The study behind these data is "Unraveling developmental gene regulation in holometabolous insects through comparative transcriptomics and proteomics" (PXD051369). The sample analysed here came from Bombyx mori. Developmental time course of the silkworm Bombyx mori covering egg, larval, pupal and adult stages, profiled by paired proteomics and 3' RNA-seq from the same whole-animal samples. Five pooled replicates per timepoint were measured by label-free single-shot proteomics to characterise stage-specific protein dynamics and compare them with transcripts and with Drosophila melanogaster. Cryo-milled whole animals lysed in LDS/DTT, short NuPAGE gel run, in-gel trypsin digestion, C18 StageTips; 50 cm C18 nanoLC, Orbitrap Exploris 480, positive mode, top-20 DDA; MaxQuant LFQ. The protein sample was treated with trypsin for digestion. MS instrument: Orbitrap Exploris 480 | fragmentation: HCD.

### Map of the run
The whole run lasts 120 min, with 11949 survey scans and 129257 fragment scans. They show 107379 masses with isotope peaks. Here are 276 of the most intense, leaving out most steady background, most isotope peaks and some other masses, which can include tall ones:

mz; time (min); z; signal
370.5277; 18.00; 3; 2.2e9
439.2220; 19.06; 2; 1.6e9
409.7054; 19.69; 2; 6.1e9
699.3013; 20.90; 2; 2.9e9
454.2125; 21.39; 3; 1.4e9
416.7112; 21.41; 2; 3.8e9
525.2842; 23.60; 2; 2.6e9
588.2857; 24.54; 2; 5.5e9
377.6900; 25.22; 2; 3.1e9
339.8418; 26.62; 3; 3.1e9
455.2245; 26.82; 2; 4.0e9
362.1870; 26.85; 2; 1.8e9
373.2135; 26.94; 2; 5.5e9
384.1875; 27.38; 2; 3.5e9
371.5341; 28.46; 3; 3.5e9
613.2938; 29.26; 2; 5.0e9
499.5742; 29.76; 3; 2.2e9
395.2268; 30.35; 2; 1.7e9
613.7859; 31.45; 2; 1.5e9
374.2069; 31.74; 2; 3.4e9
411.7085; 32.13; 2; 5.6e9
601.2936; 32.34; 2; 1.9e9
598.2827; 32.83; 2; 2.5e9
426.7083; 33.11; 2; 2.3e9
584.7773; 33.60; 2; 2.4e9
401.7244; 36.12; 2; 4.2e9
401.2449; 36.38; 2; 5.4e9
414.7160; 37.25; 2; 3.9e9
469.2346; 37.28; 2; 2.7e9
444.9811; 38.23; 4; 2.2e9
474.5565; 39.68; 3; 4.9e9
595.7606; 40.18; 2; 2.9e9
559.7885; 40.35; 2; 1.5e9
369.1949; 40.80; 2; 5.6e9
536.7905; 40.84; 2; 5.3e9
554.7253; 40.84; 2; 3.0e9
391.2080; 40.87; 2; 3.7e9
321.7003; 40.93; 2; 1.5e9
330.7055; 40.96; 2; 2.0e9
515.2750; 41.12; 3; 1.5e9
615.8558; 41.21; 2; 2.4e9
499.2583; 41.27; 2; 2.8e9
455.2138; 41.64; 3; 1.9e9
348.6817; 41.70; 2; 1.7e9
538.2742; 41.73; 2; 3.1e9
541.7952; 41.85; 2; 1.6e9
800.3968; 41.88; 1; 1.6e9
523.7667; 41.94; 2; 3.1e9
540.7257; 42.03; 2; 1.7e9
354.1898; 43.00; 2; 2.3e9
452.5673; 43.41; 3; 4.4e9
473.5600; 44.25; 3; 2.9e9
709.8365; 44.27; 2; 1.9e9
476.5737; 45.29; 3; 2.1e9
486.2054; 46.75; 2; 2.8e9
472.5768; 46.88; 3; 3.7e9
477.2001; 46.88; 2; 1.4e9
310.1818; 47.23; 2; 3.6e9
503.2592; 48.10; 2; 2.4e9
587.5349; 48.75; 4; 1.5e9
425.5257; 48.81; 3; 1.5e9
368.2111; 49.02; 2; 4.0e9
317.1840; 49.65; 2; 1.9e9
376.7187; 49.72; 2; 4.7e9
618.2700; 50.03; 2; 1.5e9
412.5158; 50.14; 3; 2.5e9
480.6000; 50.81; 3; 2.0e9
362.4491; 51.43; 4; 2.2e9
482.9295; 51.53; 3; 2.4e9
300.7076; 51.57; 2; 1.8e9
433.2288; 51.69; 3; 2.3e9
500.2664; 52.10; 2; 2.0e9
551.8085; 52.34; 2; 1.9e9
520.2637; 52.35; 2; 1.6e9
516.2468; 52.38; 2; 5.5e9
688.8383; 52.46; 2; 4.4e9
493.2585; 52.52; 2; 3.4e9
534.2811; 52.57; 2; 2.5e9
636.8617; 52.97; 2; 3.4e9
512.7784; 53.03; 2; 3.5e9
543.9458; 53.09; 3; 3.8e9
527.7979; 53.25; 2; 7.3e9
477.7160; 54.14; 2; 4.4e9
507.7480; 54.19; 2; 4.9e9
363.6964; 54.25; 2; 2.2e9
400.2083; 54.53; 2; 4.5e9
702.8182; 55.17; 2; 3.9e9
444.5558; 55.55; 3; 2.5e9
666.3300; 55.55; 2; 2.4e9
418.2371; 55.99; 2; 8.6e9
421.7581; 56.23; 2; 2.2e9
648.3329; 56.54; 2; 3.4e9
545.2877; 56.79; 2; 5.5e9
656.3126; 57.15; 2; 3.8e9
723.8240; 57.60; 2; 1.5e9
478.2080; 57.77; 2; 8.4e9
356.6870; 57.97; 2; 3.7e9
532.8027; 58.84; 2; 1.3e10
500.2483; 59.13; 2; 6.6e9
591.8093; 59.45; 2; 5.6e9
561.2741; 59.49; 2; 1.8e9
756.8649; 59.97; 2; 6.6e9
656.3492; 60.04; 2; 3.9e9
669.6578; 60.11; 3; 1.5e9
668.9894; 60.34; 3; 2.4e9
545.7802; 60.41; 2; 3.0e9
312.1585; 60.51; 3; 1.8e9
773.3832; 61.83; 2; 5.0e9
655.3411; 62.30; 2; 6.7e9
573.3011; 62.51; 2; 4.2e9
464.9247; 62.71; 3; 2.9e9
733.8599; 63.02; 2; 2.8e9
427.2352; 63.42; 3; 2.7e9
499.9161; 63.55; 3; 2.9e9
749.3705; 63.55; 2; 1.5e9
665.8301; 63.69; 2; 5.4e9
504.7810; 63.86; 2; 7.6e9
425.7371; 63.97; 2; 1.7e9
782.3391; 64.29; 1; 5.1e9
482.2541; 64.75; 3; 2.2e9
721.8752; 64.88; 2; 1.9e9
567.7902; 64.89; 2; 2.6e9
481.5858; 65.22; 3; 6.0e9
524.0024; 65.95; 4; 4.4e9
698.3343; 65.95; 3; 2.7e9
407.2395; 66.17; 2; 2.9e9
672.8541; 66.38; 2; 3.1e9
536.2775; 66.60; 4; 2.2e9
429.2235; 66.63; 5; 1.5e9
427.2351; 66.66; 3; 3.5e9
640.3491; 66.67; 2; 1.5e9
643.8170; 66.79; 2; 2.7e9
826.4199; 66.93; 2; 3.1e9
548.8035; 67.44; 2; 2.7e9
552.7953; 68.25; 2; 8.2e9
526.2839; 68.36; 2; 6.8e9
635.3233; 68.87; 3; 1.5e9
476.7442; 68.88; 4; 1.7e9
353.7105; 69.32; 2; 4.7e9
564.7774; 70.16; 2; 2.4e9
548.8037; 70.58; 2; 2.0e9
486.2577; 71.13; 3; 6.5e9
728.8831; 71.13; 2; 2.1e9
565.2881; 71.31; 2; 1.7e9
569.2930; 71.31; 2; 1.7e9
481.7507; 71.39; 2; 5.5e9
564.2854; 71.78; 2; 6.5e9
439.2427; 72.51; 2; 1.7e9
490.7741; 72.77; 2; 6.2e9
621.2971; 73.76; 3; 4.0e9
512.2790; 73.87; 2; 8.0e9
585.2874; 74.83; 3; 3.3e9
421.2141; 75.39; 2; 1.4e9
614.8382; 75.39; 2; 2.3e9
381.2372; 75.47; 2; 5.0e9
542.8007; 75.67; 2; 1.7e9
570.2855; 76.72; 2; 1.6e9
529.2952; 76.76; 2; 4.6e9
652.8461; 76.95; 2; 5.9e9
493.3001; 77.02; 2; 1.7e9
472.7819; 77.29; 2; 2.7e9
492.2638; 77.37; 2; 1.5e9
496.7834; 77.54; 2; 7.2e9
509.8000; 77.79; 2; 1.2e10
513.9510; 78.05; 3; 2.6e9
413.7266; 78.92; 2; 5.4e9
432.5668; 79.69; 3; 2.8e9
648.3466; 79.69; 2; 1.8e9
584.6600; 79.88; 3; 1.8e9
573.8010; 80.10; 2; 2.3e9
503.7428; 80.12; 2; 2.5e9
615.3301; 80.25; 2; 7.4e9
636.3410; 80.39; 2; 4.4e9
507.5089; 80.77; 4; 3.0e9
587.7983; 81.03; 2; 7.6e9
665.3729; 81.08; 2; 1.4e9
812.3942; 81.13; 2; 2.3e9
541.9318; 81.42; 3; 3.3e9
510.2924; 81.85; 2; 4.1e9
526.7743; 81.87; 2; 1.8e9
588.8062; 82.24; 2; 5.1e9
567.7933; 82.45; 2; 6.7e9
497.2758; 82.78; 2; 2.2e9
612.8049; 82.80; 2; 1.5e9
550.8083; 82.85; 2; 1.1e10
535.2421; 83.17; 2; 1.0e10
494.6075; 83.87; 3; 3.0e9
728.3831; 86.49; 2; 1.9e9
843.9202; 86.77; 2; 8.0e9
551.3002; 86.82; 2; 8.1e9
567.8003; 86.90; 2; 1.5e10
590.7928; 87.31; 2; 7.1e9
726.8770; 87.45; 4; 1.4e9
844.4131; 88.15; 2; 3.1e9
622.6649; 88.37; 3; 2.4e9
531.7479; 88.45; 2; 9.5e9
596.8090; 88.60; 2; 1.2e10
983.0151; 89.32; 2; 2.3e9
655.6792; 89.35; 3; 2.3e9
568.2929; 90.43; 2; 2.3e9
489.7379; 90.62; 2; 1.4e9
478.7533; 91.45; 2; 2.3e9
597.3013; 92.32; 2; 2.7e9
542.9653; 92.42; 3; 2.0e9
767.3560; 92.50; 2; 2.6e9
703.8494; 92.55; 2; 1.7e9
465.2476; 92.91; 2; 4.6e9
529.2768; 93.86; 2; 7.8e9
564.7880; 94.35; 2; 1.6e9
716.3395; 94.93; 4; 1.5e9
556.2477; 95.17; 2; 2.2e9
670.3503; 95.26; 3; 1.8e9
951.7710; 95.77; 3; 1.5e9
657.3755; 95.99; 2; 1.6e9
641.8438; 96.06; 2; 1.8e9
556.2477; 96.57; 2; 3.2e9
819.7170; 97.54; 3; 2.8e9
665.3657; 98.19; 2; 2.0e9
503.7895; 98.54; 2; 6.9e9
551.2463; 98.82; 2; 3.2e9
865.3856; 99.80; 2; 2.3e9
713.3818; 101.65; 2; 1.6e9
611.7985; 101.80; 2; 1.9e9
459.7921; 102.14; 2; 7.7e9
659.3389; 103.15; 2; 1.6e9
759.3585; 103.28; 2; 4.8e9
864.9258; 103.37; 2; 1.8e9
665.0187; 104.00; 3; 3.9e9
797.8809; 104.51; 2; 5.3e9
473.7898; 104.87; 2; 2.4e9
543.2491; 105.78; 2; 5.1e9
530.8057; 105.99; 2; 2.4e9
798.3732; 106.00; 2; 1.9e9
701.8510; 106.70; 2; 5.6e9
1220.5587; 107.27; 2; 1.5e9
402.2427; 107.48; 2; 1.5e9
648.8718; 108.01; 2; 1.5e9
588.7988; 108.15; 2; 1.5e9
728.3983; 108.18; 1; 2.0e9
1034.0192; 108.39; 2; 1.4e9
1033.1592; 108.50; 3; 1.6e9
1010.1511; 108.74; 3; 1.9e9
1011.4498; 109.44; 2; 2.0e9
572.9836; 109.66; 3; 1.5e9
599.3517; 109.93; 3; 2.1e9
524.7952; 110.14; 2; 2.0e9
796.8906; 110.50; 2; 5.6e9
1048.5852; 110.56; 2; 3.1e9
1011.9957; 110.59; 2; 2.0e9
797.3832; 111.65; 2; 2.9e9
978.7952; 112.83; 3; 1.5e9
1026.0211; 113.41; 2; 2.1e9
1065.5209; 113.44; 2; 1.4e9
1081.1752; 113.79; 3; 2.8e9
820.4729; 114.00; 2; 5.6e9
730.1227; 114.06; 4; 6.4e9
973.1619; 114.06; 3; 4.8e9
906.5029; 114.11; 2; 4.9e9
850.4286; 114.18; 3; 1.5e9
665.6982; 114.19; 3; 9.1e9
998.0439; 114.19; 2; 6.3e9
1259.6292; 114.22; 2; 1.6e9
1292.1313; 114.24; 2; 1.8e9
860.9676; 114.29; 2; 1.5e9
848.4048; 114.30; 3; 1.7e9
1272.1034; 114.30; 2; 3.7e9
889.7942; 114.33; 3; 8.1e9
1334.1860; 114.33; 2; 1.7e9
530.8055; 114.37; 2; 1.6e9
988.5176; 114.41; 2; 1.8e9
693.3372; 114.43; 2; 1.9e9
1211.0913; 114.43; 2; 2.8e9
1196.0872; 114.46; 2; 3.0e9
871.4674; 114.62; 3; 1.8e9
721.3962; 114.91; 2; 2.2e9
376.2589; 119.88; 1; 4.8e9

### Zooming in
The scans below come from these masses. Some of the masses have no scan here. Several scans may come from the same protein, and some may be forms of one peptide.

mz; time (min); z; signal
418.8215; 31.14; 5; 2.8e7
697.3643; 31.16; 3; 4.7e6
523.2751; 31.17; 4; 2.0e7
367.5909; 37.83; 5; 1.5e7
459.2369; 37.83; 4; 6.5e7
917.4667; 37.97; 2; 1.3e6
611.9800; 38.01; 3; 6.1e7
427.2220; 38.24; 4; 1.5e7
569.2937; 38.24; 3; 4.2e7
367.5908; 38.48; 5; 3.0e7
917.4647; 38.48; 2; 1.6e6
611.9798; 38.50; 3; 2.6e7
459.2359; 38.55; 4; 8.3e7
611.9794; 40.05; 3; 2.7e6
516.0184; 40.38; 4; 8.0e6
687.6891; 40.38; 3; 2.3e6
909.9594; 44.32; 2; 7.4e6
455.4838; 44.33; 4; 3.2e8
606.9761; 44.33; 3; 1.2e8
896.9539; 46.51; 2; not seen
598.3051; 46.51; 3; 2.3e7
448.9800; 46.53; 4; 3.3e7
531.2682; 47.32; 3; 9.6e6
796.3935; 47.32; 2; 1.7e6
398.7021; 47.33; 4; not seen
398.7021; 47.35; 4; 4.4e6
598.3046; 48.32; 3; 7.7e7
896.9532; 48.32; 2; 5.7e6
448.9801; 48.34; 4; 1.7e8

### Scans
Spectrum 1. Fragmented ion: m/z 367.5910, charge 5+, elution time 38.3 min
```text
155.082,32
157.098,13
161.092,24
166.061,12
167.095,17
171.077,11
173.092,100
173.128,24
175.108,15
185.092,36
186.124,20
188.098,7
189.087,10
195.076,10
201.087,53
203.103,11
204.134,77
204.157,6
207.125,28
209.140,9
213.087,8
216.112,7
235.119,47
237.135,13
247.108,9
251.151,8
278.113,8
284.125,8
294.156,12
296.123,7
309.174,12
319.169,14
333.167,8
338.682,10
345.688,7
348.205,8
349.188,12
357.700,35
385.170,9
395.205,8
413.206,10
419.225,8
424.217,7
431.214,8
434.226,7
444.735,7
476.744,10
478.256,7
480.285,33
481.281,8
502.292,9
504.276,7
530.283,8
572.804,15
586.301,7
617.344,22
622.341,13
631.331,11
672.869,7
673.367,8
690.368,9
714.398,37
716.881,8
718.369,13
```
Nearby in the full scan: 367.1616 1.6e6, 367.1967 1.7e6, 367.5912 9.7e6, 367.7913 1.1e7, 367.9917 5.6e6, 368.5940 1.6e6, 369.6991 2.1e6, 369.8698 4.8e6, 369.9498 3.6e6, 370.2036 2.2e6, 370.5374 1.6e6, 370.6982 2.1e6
Peak annotations:
204.134 y2 +GK
480.285 y4 +LY
617.344 y5 +H
309.174 y5^2+
714.398 y6 +P
357.700 y6^2+
504.276 y8^2+ +VH[Carbamidomethyl]
572.804 y9^2+ +H
622.341 y10^2+ +V
672.869 y11^2+ +T
201.087 b2 +AE
186.124 y2-H2O
349.188 y6-NH3^2+
284.125 b3-H2O
385.170 b4-H2O
173.092 a2
161.092 int. TS-CO
171.077 int. TS-H2O
175.108 int. TT-CO
185.092 int. TT-H2O
189.087 int. TS
203.103 int. TT
207.125 int. PH-CO
209.140 int. VH-CO
235.119 int. PH
237.135 int. VH
251.151 int. HL
294.156 int. VH[Carbamidomethyl]
348.205 int. PHL
431.214 int. HVH[Carbamidomethyl]
530.283 int. VHVH[Carbamidomethyl]
673.367 y11^2+ 13C
Interpretation: AETTSTVHVH[Carbamidomethyl]PHLYGK (60%); else AETTSTVH[Carbamidomethyl]VHPHLYGK (10%)

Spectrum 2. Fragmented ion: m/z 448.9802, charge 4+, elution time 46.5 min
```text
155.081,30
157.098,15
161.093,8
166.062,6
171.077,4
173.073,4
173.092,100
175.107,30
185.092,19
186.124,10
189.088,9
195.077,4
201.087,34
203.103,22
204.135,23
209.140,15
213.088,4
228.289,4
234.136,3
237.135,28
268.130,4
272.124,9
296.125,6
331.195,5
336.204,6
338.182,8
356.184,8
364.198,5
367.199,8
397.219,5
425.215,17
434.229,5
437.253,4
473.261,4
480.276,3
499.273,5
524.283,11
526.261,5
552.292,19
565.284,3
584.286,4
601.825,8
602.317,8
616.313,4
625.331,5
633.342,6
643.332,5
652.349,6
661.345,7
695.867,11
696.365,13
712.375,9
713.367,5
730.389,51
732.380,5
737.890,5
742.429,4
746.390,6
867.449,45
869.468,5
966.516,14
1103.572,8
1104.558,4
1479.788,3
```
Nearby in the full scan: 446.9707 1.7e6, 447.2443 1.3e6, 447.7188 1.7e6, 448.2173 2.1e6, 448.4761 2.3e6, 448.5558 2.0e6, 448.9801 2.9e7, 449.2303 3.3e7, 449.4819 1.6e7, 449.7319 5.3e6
Peak annotations:
204.135 y2 +GK
367.199 y3 +Y
480.276 y4 +L
633.342 y5 +H[Oxidation]
730.389 y6 +P
867.449 y7 +H
434.229 y7^2+
966.516 y8 +V
1103.572 y9 +H
552.292 y9^2+
601.825 y10^2+ +V
652.349 y11^2+ +T
695.867 y12^2+ +S
746.390 y13^2+ +T
201.087 b2 +AE
186.124 y2-H2O
616.313 y5-NH3
713.367 y6-NH3
173.092 a2
161.093 int. TS-CO
171.077 int. TS-H2O
175.107 int. TT-CO
185.092 int. TT-H2O
189.088 int. TS
203.103 int. TT
209.140 int. VH-CO
237.135 int. VH
336.204 int. VHV
338.182 int. TVH
364.198 int. PH[Oxidation]L
425.215 int. STVH
437.253 int. TVHV
473.261 int. VHVH
584.286 int. PH[Oxidation]LYG
696.365 y12^2+ 13C
Interpretation: AETTSTVHVHPH[Oxidation]LYGK (85%)

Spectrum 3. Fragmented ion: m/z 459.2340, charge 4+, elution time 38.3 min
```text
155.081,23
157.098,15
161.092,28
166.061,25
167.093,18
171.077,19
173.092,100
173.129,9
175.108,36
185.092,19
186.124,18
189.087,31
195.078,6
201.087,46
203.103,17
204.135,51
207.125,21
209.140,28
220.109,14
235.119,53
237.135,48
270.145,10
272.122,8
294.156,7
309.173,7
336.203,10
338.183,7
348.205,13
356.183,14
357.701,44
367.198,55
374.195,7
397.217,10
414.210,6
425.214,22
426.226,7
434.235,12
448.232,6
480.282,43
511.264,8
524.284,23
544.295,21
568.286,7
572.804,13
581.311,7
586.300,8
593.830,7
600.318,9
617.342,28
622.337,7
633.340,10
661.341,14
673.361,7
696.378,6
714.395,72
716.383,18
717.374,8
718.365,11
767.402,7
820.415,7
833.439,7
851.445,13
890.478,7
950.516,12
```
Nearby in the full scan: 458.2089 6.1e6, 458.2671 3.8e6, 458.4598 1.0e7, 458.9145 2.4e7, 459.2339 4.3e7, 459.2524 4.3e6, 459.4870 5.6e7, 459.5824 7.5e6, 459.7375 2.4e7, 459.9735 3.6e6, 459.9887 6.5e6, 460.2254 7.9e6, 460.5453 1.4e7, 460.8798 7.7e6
Peak annotations:
204.135 y2 +GK
367.198 y3 +Y
480.282 y4 +L
617.342 y5 +H
309.173 y5^2+
714.395 y6 +P
357.701 y6^2+
851.445 y7 +H
426.226 y7^2+
950.516 y8 +V
572.804 y9^2+ +H[Carbamidomethyl]
622.337 y10^2+ +V
716.383 y12^2+ +ST
201.087 b2 +AE
186.124 y2-H2O
600.318 y5-NH3
173.092 a2
161.092 int. TS-CO
171.077 int. TS-H2O
175.108 int. TT-CO
185.092 int. TT-H2O
189.087 int. TS
203.103 int. TT
207.125 int. HP-CO
209.140 int. VH-CO
235.119 int. HP
237.135 int. VH
294.156 int. VH[Carbamidomethyl]
348.205 int. PHL
511.264 int. PHLY
568.286 int. PHLYG
Interpretation: AETTSTVH[Carbamidomethyl]VHPHLYGK (35%)

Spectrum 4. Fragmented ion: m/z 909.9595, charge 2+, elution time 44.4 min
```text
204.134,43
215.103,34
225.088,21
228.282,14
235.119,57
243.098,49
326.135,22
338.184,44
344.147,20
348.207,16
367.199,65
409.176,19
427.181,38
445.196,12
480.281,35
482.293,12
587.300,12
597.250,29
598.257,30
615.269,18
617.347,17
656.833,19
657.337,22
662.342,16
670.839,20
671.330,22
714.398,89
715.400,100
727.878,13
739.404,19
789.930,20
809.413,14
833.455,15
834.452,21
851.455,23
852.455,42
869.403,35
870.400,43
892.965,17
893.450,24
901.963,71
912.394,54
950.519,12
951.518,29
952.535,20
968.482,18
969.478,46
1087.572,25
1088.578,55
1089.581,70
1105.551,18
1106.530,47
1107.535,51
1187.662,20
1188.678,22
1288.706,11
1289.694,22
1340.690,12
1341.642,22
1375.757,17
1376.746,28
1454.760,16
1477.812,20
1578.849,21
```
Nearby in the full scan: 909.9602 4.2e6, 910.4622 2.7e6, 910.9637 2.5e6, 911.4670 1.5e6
Relative to scan 2, the neutral mass is about 26.01 Da heavier. Shared peaks include scan 2's y2, y3 and y4.
Peak annotations:
204.134 y2 +GK
367.199 y3 +Y
480.281 y4 +L
617.347 y5 +H
714.398 y6 +P
851.455 y7 +H
950.519 y8 +V
1087.572 y9 +H
243.098 b2 +[Acetyl]-AE
344.147 b3 +T
445.196 b4 +T
869.403 b8
968.482 b9 +V
225.088 b2-H2O
326.135 b3-H2O
427.181 b4-H2O
615.269 b6-H2O
215.103 a2
338.184 int. TVH
348.207 int. PHL
Interpretation: [Acetyl]-AETTSTVHVHPHLYGK (85%)

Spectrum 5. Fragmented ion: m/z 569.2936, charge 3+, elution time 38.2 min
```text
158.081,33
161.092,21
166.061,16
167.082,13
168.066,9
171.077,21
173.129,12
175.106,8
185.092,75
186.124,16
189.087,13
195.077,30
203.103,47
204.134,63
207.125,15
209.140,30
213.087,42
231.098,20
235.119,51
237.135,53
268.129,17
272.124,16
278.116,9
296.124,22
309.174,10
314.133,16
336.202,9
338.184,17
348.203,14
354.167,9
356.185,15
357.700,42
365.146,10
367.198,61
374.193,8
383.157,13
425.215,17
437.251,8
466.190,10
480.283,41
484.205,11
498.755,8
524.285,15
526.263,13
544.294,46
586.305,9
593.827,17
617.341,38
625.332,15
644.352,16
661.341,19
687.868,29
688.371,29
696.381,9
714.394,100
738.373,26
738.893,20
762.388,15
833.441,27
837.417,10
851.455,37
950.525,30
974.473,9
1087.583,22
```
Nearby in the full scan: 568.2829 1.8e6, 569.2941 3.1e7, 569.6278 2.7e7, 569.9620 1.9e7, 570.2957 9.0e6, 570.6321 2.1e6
Relative to scan 2, this peptide measures about 87.03 Da lighter. The peaks in common include that scan's y2, y3 and y4.
Peak annotations:
204.134 y2 +GK
367.198 y3 +Y
480.283 y4 +L
617.341 y5 +H
309.174 y5^2+
714.394 y6 +P
357.700 y6^2+
851.455 y7 +H
950.525 y8 +V
1087.583 y9 +H
544.294 y9^2+
593.827 y10^2+ +V
644.352 y11^2+ +T
687.868 y12^2+ +S
231.098 b2 +ET
186.124 y2-H2O
213.087 b2-H2O
314.133 b3-H2O
837.417 b8-H2O
974.473 b9-H2O
661.341 b12-H2O^2+
203.103 a2
161.092 int. TS-CO
171.077 int. TS-H2O
189.087 int. TS
207.125 int. HP-CO
209.140 int. VH-CO
235.119 int. HP
237.135 int. VH
336.202 int. VHV
338.184 int. TVH
348.203 int. PHL
374.193 int. HVH
425.215 int. STVH
437.251 int. TVHV
688.371 y12^2+ 13C
Interpretation: ETTSTVHVHPHLYGK (99%)

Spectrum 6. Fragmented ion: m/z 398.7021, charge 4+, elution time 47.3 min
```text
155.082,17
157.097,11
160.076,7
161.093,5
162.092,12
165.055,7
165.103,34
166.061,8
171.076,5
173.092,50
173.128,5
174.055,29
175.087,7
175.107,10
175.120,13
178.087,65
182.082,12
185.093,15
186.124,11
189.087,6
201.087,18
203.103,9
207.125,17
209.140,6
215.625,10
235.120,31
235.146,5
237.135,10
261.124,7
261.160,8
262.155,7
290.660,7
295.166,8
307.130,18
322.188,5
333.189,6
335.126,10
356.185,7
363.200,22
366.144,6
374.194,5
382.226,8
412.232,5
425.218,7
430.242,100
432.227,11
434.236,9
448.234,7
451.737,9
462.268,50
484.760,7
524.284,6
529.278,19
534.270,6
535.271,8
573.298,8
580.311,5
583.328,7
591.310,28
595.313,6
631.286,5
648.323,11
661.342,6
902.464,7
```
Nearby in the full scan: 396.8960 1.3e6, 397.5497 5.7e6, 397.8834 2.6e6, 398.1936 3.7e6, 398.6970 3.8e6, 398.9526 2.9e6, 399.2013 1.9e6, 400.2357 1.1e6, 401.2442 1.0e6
Against scan 2, this peptide measures about 201.11 Da lighter. Recurring here: that scan's b2. Moved by the same mass, divided by the ion's charge: that scan's y5 to 432.227 (y3 here), y6 to 529.278 (y4 here), y9 to 902.464 (y7 here), y9^2+ to 451.737 (y7^2+ here), y12^2+ to 595.313 (y10^2+ here).
Peak annotations:
182.082 y1 +Y
295.166 y2 +L
432.227 y3 +H
529.278 y4 +P
902.464 y7 +HVH
451.737 y7^2+
595.313 y10^2+ +STV
201.087 b2 +AE
173.092 a2
Interpretation: AETTSTVHVHPHLY (95%)

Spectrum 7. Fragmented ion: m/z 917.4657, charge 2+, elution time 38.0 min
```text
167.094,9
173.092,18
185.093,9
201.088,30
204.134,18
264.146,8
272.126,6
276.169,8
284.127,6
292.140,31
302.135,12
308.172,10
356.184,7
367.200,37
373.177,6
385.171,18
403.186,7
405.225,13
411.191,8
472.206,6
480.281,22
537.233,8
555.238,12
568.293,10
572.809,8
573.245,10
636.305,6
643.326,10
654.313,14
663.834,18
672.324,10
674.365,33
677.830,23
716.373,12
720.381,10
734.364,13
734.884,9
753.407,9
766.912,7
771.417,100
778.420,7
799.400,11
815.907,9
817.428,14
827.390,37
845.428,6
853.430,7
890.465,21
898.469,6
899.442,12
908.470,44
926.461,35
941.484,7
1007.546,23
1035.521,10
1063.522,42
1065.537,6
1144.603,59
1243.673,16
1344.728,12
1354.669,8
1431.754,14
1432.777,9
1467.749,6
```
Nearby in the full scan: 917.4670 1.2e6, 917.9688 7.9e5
Compared with scan 4, this peptide measures about 15.01 Da heavier. The peaks in common include that scan's y2, y3 and y4.
Peak annotations:
204.134 y2 +GK
367.200 y3 +Y
480.281 y4 +L
674.365 y5 +H[Carbamidomethyl]
771.417 y6 +P
908.470 y7 +H
1007.546 y8 +V
1144.603 y9 +H
572.809 y9^2+
1243.673 y10 +V
1344.728 y11 +T
1431.754 y12 +S
716.373 y12^2+
766.912 y13^2+ +T
817.428 y14^2+ +T
201.088 b2 +AE
302.135 b3 +T
403.186 b4 +T
827.390 b8
926.461 b9 +V
1063.522 b10 +H
1354.669 b12 +PH[Carbamidomethyl]
677.830 b12^2+
1467.749 b13 +L
734.364 b13^2+
815.907 b14^2+ +Y
284.127 b3-H2O
385.171 b4-H2O
472.206 b5-H2O
573.245 b6-H2O
672.324 b7-H2O
173.092 a2
799.400 a8
898.469 a9
1035.521 a10
264.146 int. PH[Carbamidomethyl]-CO
292.140 int. PH[Carbamidomethyl]
308.172 int. H[Carbamidomethyl]L
405.225 int. PH[Carbamidomethyl]L
568.293 int. PH[Carbamidomethyl]LY
Interpretation: AETTSTVHVHPH[Carbamidomethyl]LYGK (90%)

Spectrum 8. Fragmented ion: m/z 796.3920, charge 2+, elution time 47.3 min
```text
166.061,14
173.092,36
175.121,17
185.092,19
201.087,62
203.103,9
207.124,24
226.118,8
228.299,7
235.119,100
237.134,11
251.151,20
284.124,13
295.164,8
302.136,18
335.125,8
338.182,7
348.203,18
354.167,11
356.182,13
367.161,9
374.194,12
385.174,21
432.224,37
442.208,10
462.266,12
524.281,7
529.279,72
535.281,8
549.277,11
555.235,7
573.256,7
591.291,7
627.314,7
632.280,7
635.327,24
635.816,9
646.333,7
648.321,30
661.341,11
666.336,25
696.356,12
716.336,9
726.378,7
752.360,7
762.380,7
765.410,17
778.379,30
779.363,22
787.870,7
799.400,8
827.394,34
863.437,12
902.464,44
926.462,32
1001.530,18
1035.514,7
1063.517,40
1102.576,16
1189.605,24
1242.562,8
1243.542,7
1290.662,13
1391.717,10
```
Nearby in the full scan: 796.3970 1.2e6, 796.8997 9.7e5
Same neutral mass as scan 6, in a different charge state and at about the same time. Shared peaks include that scan's b2, y2, y3, y4 and y7.
Peak annotations:
295.164 y2 +LY
432.224 y3 +H
529.279 y4 +P
666.336 y5 +H
765.410 y6 +V
902.464 y7 +H
1001.530 y8 +V
1102.576 y9 +T
1189.605 y10 +S
1290.662 y11 +T
1391.717 y12 +T
696.356 y12^2+
201.087 b2 +AE
302.136 b3 +T
827.394 b8
926.462 b9 +V
1063.517 b10 +H
284.124 b3-H2O
385.174 b4-H2O
573.256 b6-H2O
173.092 a2
799.400 a8
185.092 int. TT-H2O
203.103 int. TT
207.124 int. HP-CO
235.119 int. HP
237.134 int. VH
251.151 int. HL
338.182 int. TVH
348.203 int. PHL
374.194 int. HVH
Interpretation: AETTSTVHVHPHLY (90%)

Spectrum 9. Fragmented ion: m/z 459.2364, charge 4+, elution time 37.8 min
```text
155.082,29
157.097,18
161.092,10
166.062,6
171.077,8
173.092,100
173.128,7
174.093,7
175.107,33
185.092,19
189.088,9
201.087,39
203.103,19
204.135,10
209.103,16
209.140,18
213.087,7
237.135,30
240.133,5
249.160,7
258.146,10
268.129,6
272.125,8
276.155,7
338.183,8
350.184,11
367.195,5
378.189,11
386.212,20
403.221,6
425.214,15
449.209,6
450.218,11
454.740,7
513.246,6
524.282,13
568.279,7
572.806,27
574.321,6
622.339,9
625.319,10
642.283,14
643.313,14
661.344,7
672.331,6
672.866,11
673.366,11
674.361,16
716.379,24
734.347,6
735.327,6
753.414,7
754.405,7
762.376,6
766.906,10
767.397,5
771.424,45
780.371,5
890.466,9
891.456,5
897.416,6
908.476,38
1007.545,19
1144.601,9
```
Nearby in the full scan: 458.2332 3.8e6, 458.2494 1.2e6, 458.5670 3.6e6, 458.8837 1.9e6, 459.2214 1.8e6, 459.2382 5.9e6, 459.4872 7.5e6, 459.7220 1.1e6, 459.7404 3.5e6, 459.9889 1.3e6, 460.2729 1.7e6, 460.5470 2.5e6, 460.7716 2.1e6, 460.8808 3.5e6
Same neutral mass as scan 7, in a different charge state and at about the same time. Recurring here: scan 7's y5, y6, y7, y8, y9, y9^2+, y12^2+ and y13^2+.
Peak annotations:
204.135 y2 +GK
367.195 y3 +Y
674.361 y5 +H[Carbamidomethyl]L
771.424 y6 +P
386.212 y6^2+
908.476 y7 +H
454.740 y7^2+
1007.545 y8 +V
1144.601 y9 +H
572.806 y9^2+
622.339 y10^2+ +V
672.866 y11^2+ +T
716.379 y12^2+ +S
766.906 y13^2+ +T
201.087 b2 +AE
891.456 y7-NH3
173.092 a2
161.092 int. TS-CO
171.077 int. TS-H2O
175.107 int. TT-CO
185.092 int. TT-H2O
189.088 int. TS
203.103 int. TT
209.140 int. VH-CO
237.135 int. VH
338.183 int. TVH
425.214 int. STVH
673.366 y11^2+ 13C
Interpretation: AETTSTVHVHPH[Carbamidomethyl]LYGK (70%)

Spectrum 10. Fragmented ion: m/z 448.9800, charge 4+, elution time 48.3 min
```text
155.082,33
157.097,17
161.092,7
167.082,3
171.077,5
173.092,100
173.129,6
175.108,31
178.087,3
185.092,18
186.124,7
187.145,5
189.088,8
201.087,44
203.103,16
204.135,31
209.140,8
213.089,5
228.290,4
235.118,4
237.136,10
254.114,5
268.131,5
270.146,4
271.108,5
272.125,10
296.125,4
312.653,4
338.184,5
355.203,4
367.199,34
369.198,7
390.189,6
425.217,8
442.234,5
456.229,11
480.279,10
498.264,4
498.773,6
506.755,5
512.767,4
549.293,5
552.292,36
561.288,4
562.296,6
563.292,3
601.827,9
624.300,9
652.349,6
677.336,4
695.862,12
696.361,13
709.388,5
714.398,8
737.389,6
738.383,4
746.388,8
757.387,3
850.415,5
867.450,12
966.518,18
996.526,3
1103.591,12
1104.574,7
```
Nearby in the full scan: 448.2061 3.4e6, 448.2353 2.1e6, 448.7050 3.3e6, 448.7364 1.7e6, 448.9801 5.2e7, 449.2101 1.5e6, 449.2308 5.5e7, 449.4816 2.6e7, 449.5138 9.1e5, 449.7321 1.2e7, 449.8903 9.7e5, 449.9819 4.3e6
Same precursor as scan 2, but 2 min later. A modification may sit on another residue here, which would move the fragments between the two sites. The peaks in common include that scan's y4, y7, y8, y9^2+, y10^2+, y11^2+, y12^2+ and y13^2+.
Peak annotations:
204.135 y2 +GK
367.199 y3 +Y
480.279 y4 +L
714.398 y6 +PH
867.450 y7 +H[Oxidation]
966.518 y8 +V
552.292 y9^2+ +H
601.827 y10^2+ +V
652.349 y11^2+ +T
695.862 y12^2+ +S
746.388 y13^2+ +T
201.087 b2 +AE
186.124 y2-H2O
850.415 y7-NH3
737.389 y13-H2O^2+
173.092 a2
161.092 int. TS-CO
171.077 int. TS-H2O
175.108 int. TT-CO
185.092 int. TT-H2O
189.088 int. TS
203.103 int. TT
209.140 int. VH-CO
235.118 int. PH
237.136 int. VH
338.184 int. TVH
390.189 int. HVH[Oxidation]
425.217 int. STVH
696.361 y12^2+ 13C
Interpretation: AETTSTVHVH[Oxidation]PHLYGK (85%)

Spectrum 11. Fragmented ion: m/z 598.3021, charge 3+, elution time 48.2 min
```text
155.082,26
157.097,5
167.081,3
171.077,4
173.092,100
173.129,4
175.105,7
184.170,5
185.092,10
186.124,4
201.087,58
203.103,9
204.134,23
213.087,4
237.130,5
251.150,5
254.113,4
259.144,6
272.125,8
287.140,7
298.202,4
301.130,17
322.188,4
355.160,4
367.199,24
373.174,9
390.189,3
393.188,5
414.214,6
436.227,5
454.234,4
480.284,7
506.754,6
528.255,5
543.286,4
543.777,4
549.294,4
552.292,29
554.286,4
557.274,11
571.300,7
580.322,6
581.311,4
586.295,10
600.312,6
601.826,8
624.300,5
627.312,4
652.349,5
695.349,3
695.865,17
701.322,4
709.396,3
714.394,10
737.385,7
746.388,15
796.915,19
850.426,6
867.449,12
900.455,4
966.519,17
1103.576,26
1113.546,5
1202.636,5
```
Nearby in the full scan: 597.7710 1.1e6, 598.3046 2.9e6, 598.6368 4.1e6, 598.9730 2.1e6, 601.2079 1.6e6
Same neutral mass as scan 10, at another charge and at about the same time. Recurring here: scan 10's y6, y7, y8, y9^2+, y10^2+, y11^2+, y12^2+ and y13^2+.
Peak annotations:
204.134 y2 +GK
367.199 y3 +Y
480.284 y4 +L
714.394 y6 +PH
867.449 y7 +H[Oxidation]
966.519 y8 +V
1103.576 y9 +H
552.292 y9^2+
1202.636 y10 +V
601.826 y10^2+
652.349 y11^2+ +T
695.865 y12^2+ +S
746.388 y13^2+ +T
796.915 y14^2+ +T
201.087 b2 +AE
186.124 y2-H2O
600.312 y5-NH3
850.426 y7-NH3
543.777 y9-NH3^2+
737.385 y13-H2O^2+
173.092 a2
185.092 int. TT-H2O
203.103 int. TT
251.150 int. HL
390.189 int. HVH[Oxidation]
414.214 int. HLY
Interpretation: AETTSTVHVH[Oxidation]PHLYGK (90%)

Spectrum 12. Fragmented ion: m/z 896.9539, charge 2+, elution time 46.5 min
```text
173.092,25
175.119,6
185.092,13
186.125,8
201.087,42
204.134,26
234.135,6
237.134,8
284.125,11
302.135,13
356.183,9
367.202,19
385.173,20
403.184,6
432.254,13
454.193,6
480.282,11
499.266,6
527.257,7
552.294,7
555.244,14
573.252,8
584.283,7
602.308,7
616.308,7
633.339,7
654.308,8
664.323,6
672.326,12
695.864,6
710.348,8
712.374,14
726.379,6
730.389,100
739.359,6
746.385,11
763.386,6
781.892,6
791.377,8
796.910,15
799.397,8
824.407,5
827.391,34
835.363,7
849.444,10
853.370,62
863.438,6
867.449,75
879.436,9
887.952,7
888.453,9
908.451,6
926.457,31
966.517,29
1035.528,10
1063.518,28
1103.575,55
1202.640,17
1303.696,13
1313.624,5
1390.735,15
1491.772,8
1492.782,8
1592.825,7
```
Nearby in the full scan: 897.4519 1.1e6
The same neutral mass as scan 2, at another charge and at about the same time. Shared peaks include scan 2's y5, y6, y7, y8, y9, y9^2+, y12^2+ and y13^2+.
Peak annotations:
204.134 y2 +GK
367.202 y3 +Y
480.282 y4 +L
633.339 y5 +H[Oxidation]
730.389 y6 +P
867.449 y7 +H
966.517 y8 +V
1103.575 y9 +H
552.294 y9^2+
1202.640 y10 +V
1303.696 y11 +T
1390.735 y12 +S
695.864 y12^2+
1491.772 y13 +T
746.385 y13^2+
1592.825 y14 +T
796.910 y14^2+
201.087 b2 +AE
302.135 b3 +T
403.184 b4 +T
827.391 b8
926.457 b9 +V
1063.518 b10 +H
1313.624 b12 +PH[Oxidation]
186.125 y2-H2O
616.308 y5-NH3
284.125 b3-H2O
385.173 b4-H2O
573.252 b6-H2O
672.326 b7-H2O
908.451 b9-H2O
173.092 a2
799.397 a8
1035.528 a10
887.952 precursor-H2O^2+
237.134 int. VH
584.283 int. PH[Oxidation]LYG
888.453 precursor-H2O^2+ 13C
1492.782 y13 13C
Interpretation: AETTSTVHVHPH[Oxidation]LYGK (85%)

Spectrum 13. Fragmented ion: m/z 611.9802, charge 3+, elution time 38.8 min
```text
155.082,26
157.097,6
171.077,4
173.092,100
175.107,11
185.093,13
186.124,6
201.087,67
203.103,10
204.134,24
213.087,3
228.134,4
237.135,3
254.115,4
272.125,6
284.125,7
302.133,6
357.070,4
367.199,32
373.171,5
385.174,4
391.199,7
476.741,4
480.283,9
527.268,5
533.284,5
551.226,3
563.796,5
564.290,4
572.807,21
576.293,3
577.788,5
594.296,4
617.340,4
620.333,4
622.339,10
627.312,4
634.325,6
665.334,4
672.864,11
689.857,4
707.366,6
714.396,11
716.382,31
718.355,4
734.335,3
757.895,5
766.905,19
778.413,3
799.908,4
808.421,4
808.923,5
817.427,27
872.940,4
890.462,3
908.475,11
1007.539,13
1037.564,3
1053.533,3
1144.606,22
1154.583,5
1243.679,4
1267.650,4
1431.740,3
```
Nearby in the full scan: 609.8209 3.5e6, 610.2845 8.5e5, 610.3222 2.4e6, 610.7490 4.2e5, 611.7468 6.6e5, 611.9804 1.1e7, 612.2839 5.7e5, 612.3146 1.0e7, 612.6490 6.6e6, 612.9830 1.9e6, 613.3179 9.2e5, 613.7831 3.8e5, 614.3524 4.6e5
The same neutral mass as scan 7, in a different charge state. A modification may sit on another residue here, which would move the fragments between the two sites. Recurring here: scan 7's y8, y9, y9^2+, y10, y12, y12^2+, y13^2+ and y14^2+.
Peak annotations:
204.134 y2 +GK
367.199 y3 +Y
480.283 y4 +L
617.340 y5 +H
714.396 y6 +P
908.475 y7 +H[Carbamidomethyl]
1007.539 y8 +V
1144.606 y9 +H
572.807 y9^2+
1243.679 y10 +V
622.339 y10^2+
672.864 y11^2+ +T
1431.740 y12 +S
716.382 y12^2+
766.905 y13^2+ +T
817.427 y14^2+ +T
201.087 b2 +AE
302.133 b3 +T
186.124 y2-H2O
564.290 y9-NH3^2+
707.366 y12-H2O^2+
757.895 y13-H2O^2+
808.421 y14-H2O^2+
808.923 y14-NH3^2+
872.940 y15-H2O^2+
284.125 b3-H2O
385.174 b4-H2O
173.092 a2
175.107 int. TT-CO
185.093 int. TT-H2O
203.103 int. TT
237.135 int. VH
Interpretation: AETTSTVHVH[Carbamidomethyl]PHLYGK (90%)

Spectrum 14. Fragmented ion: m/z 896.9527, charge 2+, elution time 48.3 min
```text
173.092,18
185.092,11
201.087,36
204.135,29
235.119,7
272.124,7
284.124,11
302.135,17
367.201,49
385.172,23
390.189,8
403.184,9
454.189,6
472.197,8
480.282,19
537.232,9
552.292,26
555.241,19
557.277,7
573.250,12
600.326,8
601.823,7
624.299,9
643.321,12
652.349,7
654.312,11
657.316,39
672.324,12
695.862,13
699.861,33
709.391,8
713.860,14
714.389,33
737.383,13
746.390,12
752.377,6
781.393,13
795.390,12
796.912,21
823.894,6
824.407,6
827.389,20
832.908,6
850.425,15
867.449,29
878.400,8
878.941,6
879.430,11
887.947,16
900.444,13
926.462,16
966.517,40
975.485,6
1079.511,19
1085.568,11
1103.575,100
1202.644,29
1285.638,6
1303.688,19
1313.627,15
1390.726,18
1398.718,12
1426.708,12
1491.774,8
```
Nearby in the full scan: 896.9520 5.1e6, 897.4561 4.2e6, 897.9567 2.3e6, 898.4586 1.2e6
Same neutral mass as scan 10, at another charge and at about the same time. Shared peaks include that scan's y6, y7, y8, y9^2+, y10^2+, y11^2+, y12^2+ and y13^2+.
Peak annotations:
204.135 y2 +GK
367.201 y3 +Y
480.282 y4 +L
714.389 y6 +PH
867.449 y7 +H[Oxidation]
966.517 y8 +V
1103.575 y9 +H
552.292 y9^2+
1202.644 y10 +V
601.823 y10^2+
1303.688 y11 +T
652.349 y11^2+
1390.726 y12 +S
695.862 y12^2+
1491.774 y13 +T
746.390 y13^2+
796.912 y14^2+ +T
201.087 b2 +AE
302.135 b3 +T
403.184 b4 +T
827.389 b8
926.462 b9 +V
1079.511 b10 +H[Oxidation]
1313.627 b12 +PH
657.316 b12^2+
1426.708 b13 +L
713.860 b13^2+
795.390 b14^2+ +Y
823.894 b15^2+ +G
850.425 y7-NH3
737.383 y13-H2O^2+
284.124 b3-H2O
385.172 b4-H2O
573.250 b6-H2O
672.324 b7-H2O
173.092 a2
1285.638 a12
1398.718 a13
887.947 precursor-H2O^2+
235.119 int. PH
390.189 int. HVH[Oxidation]
Interpretation: AETTSTVHVH[Oxidation]PHLYGK (90%)

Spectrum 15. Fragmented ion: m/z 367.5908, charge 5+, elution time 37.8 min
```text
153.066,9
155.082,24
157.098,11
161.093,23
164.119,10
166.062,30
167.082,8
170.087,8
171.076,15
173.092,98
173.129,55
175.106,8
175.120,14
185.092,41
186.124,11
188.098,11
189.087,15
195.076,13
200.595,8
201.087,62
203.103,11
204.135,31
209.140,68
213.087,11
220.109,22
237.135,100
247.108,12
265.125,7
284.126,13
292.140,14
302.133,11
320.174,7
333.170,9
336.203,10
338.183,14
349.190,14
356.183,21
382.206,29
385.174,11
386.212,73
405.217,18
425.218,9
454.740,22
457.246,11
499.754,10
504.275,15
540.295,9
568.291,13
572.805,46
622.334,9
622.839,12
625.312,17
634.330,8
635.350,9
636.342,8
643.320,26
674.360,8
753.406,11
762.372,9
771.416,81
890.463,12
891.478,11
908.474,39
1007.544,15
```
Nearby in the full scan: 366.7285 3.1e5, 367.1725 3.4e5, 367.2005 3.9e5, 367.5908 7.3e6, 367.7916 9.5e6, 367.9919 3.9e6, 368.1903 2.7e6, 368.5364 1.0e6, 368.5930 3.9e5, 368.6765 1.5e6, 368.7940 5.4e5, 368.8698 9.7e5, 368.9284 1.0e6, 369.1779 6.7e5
The same neutral mass as scan 7, at another charge and at about the same time. The peaks in common include scan 7's b2, b3, y2, y5, y6, y7, y8 and y9^2+.
Peak annotations:
204.135 y2 +GK
674.360 y5 +H[Carbamidomethyl]LY
771.416 y6 +P
386.212 y6^2+
908.474 y7 +H
454.740 y7^2+
1007.544 y8 +V
504.275 y8^2+
572.805 y9^2+ +H
382.206 y9^3+
622.334 y10^2+ +V
201.087 b2 +AE
302.133 b3 +T
186.124 y2-H2O
284.126 b3-H2O
385.174 b4-H2O
173.092 a2
161.093 int. TS-CO
171.076 int. TS-H2O
175.106 int. TT-CO
185.092 int. TT-H2O
189.087 int. TS
203.103 int. TT
209.140 int. VH-CO
237.135 int. VH
292.140 int. PH[Carbamidomethyl]
320.174 int. TVH-H2O
336.203 int. VHV
338.183 int. TVH
425.218 int. STVH
568.291 int. PH[Carbamidomethyl]LY
625.312 int. PH[Carbamidomethyl]LYG
622.839 y10^2+ 13C
Interpretation: AETTSTVHVHPH[Carbamidomethyl]LYGK (70%)

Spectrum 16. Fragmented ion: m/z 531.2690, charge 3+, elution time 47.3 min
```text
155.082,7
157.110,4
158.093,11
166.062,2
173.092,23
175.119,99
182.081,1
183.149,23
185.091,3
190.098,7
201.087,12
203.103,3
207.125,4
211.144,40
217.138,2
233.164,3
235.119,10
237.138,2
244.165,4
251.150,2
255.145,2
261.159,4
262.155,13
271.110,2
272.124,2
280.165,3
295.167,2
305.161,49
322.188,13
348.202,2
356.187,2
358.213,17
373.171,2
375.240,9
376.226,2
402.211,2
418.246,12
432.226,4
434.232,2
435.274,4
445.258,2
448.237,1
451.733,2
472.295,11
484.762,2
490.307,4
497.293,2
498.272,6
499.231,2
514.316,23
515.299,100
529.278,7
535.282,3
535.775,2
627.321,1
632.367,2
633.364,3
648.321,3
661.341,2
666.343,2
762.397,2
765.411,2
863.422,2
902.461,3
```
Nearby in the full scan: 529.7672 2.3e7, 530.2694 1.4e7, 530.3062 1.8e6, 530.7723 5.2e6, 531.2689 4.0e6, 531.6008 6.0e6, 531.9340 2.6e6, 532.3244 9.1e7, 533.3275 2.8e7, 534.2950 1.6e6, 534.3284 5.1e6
The same neutral mass as scan 6, in a different charge state and at about the same time. Recurring here: that scan's b2, y1, y2, y3, y4, y7 and y7^2+.
Peak annotations:
182.081 y1 +Y
295.167 y2 +L
432.226 y3 +H
529.278 y4 +P
666.343 y5 +H
765.411 y6 +V
902.461 y7 +H
451.733 y7^2+
201.087 b2 +AE
173.092 a2
Interpretation: AETTSTVHVHPHLY (90%)

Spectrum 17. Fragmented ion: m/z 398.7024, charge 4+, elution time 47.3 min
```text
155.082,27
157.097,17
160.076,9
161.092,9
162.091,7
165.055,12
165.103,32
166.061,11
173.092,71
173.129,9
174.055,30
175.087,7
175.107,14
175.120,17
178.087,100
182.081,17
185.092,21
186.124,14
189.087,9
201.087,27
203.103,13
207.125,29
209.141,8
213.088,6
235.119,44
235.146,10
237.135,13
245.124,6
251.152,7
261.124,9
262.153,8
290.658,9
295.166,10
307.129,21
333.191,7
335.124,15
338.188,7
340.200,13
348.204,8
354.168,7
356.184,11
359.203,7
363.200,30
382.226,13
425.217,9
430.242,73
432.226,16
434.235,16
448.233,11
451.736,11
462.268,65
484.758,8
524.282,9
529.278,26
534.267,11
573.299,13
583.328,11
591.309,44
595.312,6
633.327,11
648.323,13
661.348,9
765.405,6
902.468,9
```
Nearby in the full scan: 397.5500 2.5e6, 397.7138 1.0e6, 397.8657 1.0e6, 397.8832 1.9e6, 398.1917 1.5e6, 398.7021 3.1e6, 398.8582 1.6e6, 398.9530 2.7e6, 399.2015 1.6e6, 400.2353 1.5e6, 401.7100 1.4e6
The same precursor as scan 6 and at about the same time. Shared peaks include that scan's b2, y1, y2, y3, y4, y7, y7^2+ and y10^2+.
Peak annotations:
182.081 y1 +Y
295.166 y2 +L
432.226 y3 +H
529.278 y4 +P
765.405 y6 +VH
902.468 y7 +H
451.736 y7^2+
595.312 y10^2+ +STV
201.087 b2 +AE
173.092 a2
Interpretation: AETTSTVHVHPHLY (98%)

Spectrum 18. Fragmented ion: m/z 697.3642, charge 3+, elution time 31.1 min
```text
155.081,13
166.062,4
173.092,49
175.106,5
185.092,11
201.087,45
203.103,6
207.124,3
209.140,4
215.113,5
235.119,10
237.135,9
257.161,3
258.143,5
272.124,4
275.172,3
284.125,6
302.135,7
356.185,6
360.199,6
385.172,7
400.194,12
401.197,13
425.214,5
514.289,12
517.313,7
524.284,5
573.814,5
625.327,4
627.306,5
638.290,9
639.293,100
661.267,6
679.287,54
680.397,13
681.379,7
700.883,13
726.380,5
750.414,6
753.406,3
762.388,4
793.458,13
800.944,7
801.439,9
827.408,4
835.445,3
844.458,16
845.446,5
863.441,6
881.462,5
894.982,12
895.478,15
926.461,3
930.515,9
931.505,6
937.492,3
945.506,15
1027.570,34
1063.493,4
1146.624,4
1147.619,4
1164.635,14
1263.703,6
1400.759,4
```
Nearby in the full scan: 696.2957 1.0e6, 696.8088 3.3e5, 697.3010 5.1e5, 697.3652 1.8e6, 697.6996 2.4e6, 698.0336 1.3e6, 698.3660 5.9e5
Relative to scan 13, this peptide measures about 256.15 Da heavier. Recurring here: scan 13's b2 and b3. Shifted by that mass, divided by the ion's charge: that scan's y7 to 1164.635 (y9 here), y8 to 1263.703 (y10 here), y9 to 1400.759 (y11 here), y9^2+ to 700.883 (y11^2+ here), y10^2+ to 750.414 (y12^2+ here).
Peak annotations:
275.172 y2 +QK
517.313 y4 +GK[Carbamidomethyl]
793.458 y6 +LY
930.515 y7 +H
1027.570 y8 +P
514.289 y8^2+
1164.635 y9 +H
1263.703 y10 +V
1400.759 y11 +H
700.883 y11^2+
750.414 y12^2+ +V
800.944 y13^2+ +T
844.458 y14^2+ +S
894.982 y15^2+ +T
945.506 y16^2+ +T
201.087 b2 +AE
302.135 b3 +T
926.461 b9
257.161 y2-H2O
258.143 y2-NH3
835.445 y14-H2O^2+
284.125 b3-H2O
385.172 b4-H2O
173.092 a2
185.092 int. TT-H2O
203.103 int. TT
207.124 int. HP-CO
209.140 int. VH-CO
235.119 int. HP
237.135 int. VH
425.214 int. STVH
753.406 int. PHLYGK[Carbamidomethyl]
895.478 y15^2+ 13C
Interpretation: AETTSTVHVHPHLYGK[Carbamidomethyl]QK (75%)

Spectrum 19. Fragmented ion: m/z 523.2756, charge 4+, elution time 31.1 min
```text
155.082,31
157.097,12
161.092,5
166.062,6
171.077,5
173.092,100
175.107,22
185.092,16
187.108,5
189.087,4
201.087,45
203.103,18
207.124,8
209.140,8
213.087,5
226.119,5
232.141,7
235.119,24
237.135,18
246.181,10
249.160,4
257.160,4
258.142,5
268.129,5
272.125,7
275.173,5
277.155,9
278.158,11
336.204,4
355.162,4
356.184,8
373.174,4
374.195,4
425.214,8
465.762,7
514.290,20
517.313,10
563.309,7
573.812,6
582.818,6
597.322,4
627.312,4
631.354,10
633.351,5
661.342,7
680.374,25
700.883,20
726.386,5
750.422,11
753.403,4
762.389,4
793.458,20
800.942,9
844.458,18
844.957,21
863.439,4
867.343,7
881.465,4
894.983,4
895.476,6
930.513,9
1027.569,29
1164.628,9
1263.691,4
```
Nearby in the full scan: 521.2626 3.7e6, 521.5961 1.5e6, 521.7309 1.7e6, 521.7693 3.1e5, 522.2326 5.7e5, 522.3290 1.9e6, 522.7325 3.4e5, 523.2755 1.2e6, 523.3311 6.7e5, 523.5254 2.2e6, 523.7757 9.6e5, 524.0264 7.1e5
Compared with scan 13, this peptide measures about 256.15 Da heavier. Shared peaks include that scan's b2. Shifted by that mass, divided by the ion's charge: scan 13's y7 to 1164.628 (y9 here), y8 to 1263.691 (y10 here), y9^2+ to 700.883 (y11^2+ here), y10^2+ to 750.422 (y12^2+ here), y11^2+ to 800.942 (y13^2+ here).
Peak annotations:
275.173 y2 +QK
517.313 y4 +GK[Carbamidomethyl]
680.374 y5 +Y
793.458 y6 +L
930.513 y7 +H
465.762 y7^2+
1027.569 y8 +P
514.290 y8^2+
1164.628 y9 +H
582.818 y9^2+
1263.691 y10 +V
700.883 y11^2+ +H
750.422 y12^2+ +V
800.942 y13^2+ +T
844.458 y14^2+ +S
563.309 y14^3+
894.983 y15^2+ +T
201.087 b2 +AE
257.160 y2-H2O
258.142 y2-NH3
173.092 a2
161.092 int. TS-CO
171.077 int. TS-H2O
175.107 int. TT-CO
185.092 int. TT-H2O
189.087 int. TS
203.103 int. TT
207.124 int. HP-CO
209.140 int. VH-CO
235.119 int. HP
237.135 int. VH
249.160 int. LY-CO
277.155 int. LY
336.204 int. VHV
374.195 int. HVH
425.214 int. STVH
753.403 int. PHLYGK[Carbamidomethyl]
844.957 y14^2+ 13C
Interpretation: AETTSTVHVHPHLYGK[Carbamidomethyl]QK (75%)

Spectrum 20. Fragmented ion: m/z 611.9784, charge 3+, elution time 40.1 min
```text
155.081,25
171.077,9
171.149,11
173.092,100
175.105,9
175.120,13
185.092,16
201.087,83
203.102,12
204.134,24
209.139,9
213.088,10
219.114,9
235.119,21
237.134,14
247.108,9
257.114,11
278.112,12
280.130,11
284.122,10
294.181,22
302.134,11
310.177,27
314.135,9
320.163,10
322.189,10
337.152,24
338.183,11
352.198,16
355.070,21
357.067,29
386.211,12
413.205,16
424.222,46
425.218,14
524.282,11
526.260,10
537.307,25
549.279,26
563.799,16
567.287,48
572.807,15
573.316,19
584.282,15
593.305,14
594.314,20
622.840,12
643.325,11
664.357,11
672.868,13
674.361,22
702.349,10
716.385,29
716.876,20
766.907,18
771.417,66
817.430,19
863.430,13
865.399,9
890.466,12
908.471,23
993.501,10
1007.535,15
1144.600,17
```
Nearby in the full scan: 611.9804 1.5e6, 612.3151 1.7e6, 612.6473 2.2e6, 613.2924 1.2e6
Peak annotations: none made
Interpretation: none found

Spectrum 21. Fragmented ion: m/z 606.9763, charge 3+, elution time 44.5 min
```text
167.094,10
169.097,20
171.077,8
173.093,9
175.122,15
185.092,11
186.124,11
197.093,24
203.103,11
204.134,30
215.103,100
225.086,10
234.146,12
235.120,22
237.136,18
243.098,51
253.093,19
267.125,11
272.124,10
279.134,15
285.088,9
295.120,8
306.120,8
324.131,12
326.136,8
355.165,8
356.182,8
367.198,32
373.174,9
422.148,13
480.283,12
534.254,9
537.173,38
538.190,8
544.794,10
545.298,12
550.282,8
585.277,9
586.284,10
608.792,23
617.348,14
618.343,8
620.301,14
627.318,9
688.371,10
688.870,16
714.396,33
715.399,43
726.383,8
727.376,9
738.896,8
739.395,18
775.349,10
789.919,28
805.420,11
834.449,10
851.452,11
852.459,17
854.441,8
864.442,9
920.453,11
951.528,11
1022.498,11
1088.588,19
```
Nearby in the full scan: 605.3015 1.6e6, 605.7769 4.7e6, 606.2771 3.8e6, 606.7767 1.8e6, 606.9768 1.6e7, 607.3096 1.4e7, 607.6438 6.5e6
Peak annotations:
204.134 y2 +GK
367.198 y3 +Y
480.283 y4 +L
617.348 y5 +H
714.396 y6 +P
851.452 y7 +H
243.098 b2 +[Acetyl]-AE
186.124 y2-H2O
225.086 b2-H2O
326.136 b3-H2O
215.103 a2
Interpretation: [Acetyl]-AETTSTVHVHPHLYGK (40%)

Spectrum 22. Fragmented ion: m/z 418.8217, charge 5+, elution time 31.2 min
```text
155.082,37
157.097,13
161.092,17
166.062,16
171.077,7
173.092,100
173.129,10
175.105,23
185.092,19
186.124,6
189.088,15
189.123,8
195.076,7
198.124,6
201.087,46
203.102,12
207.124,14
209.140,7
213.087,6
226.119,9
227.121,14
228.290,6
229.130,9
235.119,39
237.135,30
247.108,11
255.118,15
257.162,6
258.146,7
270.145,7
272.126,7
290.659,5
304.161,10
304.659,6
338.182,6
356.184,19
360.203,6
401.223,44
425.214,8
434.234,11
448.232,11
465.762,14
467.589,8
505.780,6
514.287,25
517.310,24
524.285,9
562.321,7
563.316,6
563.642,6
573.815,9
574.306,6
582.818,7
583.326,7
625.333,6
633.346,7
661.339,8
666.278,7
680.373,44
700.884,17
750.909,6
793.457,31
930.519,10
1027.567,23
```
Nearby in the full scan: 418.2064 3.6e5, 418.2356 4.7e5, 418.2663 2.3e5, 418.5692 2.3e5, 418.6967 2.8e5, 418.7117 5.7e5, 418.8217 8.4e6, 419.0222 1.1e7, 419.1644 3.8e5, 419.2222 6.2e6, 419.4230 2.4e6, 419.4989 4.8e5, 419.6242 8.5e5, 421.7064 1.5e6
Compared with scan 7, this peptide measures about 256.16 Da heavier. Shared peaks include scan 7's b2. Shifted by that mass, divided by the ion's charge: scan 7's y5 to 930.519 (y7 here), y6 to 1027.567 (y8 here), y9^2+ to 700.884 (y11^2+ here).
Peak annotations:
517.310 y4
680.373 y5 +Y
793.457 y6 +L
930.519 y7 +H
465.762 y7^2+
1027.567 y8 +P
514.287 y8^2+
582.818 y9^2+ +H
700.884 y11^2+ +HV
467.589 y11^3+
201.087 b2 +AE
257.162 y2-H2O
258.146 y2-NH3
505.780 y8-NH3^2+
574.306 y9-NH3^2+
173.092 a2
338.182 int. TVH
425.214 int. STVH
Interpretation: AETTSTVHVHPHLYGK[Carbamidomethyl]QK (75%)

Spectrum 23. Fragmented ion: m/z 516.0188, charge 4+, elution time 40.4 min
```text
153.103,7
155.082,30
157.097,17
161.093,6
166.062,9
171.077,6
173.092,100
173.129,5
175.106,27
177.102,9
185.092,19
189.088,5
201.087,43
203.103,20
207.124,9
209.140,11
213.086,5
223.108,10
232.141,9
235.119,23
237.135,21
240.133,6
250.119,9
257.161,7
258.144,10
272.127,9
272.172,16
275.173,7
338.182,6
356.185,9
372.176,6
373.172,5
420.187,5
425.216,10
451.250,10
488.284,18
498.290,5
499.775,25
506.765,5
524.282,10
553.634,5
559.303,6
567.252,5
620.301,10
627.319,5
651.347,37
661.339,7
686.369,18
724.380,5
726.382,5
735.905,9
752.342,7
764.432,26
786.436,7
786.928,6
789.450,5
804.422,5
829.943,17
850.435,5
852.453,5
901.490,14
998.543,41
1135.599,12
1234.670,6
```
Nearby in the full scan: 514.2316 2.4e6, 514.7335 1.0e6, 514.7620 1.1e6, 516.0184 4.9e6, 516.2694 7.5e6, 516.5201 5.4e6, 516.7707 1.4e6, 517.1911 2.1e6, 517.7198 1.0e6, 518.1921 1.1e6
Compared with scan 13, this peptide measures about 227.13 Da heavier. Shared peaks include scan 13's b2. Shifted by that mass, divided by the ion's charge: scan 13's y7 to 1135.599 (y9 here), y8 to 1234.670 (y10 here), y9^2+ to 686.369 (y11^2+ here), y10^2+ to 735.905 (y12^2+ here), y12^2+ to 829.943 (y14^2+ here).
Peak annotations:
275.173 y2 +QK
488.284 y4 +GK[Formyl]
651.347 y5 +Y
764.432 y6 +L
901.490 y7 +H
451.250 y7^2+
998.543 y8 +P
499.775 y8^2+
1135.599 y9 +H
1234.670 y10 +V
686.369 y11^2+ +H
735.905 y12^2+ +V
829.943 y14^2+ +ST
553.634 y14^3+
201.087 b2 +AE
257.161 y2-H2O
258.144 y2-NH3
173.092 a2
161.093 int. TS-CO
171.077 int. TS-H2O
185.092 int. TT-H2O
189.088 int. TS
203.103 int. TT
207.124 int. HP-CO
209.140 int. VH-CO
235.119 int. HP
237.135 int. VH
338.182 int. TVH
372.176 int. HPH
425.216 int. STVH
724.380 int. PHLYGK[Formyl]
Interpretation: AETTSTVHVHPHLYGK[Formyl]QK (90%)

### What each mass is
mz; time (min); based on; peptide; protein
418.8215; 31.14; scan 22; AETTSTVHVHPHLYGK[Carbamidomethyl]QK (uncertain); VG, if the peptide is right
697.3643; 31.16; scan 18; AETTSTVHVHPHLYGK[Carbamidomethyl]QK (uncertain); VG, if the peptide is right
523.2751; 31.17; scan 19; AETTSTVHVHPHLYGK[Carbamidomethyl]QK (uncertain); VG, if the peptide is right
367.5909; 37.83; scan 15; AETTSTVHVHPH[Carbamidomethyl]LYGK (uncertain); VG, if the peptide is right
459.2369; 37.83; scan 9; AETTSTVHVHPH[Carbamidomethyl]LYGK (uncertain); VG, if the peptide is right
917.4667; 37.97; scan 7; AETTSTVHVHPH[Carbamidomethyl]LYGK; VG
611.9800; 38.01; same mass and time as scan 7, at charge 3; AETTSTVHVHPH[Carbamidomethyl]LYGK; VG
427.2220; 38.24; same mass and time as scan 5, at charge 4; ETTSTVHVHPHLYGK; VG
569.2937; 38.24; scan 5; ETTSTVHVHPHLYGK; VG
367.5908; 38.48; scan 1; AETTSTVHVH[Carbamidomethyl]PHLYGK (uncertain); VG, if the peptide is right
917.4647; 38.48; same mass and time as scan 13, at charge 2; AETTSTVHVH[Carbamidomethyl]PHLYGK; VG
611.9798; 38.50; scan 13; AETTSTVHVH[Carbamidomethyl]PHLYGK; VG
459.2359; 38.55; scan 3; AETTSTVH[Carbamidomethyl]VHPHLYGK (only a guess); VG, if the peptide is right
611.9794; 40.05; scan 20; not assigned; -
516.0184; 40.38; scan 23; AETTSTVHVHPHLYGK[Formyl]QK; VG
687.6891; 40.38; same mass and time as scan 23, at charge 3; AETTSTVHVHPHLYGK[Formyl]QK; VG
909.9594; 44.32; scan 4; [Acetyl]-AETTSTVHVHPHLYGK; VG
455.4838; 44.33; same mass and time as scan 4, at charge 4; [Acetyl]-AETTSTVHVHPHLYGK; VG
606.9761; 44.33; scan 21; [Acetyl]-AETTSTVHVHPHLYGK (only a guess); VG, if the peptide is right
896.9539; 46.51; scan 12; AETTSTVHVHPH[Oxidation]LYGK; VG
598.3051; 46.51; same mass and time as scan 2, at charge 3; AETTSTVHVHPH[Oxidation]LYGK; VG
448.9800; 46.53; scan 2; AETTSTVHVHPH[Oxidation]LYGK; VG
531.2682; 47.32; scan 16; AETTSTVHVHPHLY; VG
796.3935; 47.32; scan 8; AETTSTVHVHPHLY; VG
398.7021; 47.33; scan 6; AETTSTVHVHPHLY; VG
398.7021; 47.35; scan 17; AETTSTVHVHPHLY; VG
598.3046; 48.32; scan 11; AETTSTVHVH[Oxidation]PHLYGK; VG
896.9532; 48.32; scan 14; AETTSTVHVH[Oxidation]PHLYGK; VG
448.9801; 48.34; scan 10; AETTSTVHVH[Oxidation]PHLYGK; VG

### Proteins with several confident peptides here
- Scans 2, 4, 5, 6, 7, 8, 10, 11, 12, 13, 14, 16, 17 and 23: 4 peptides of Vitellogenin (VG, Q27309). These scans cover residues 270-287 of its 1782 residues. Scans 1, 3, 9, 15, 18, 19, 21 and 22 may belong here too.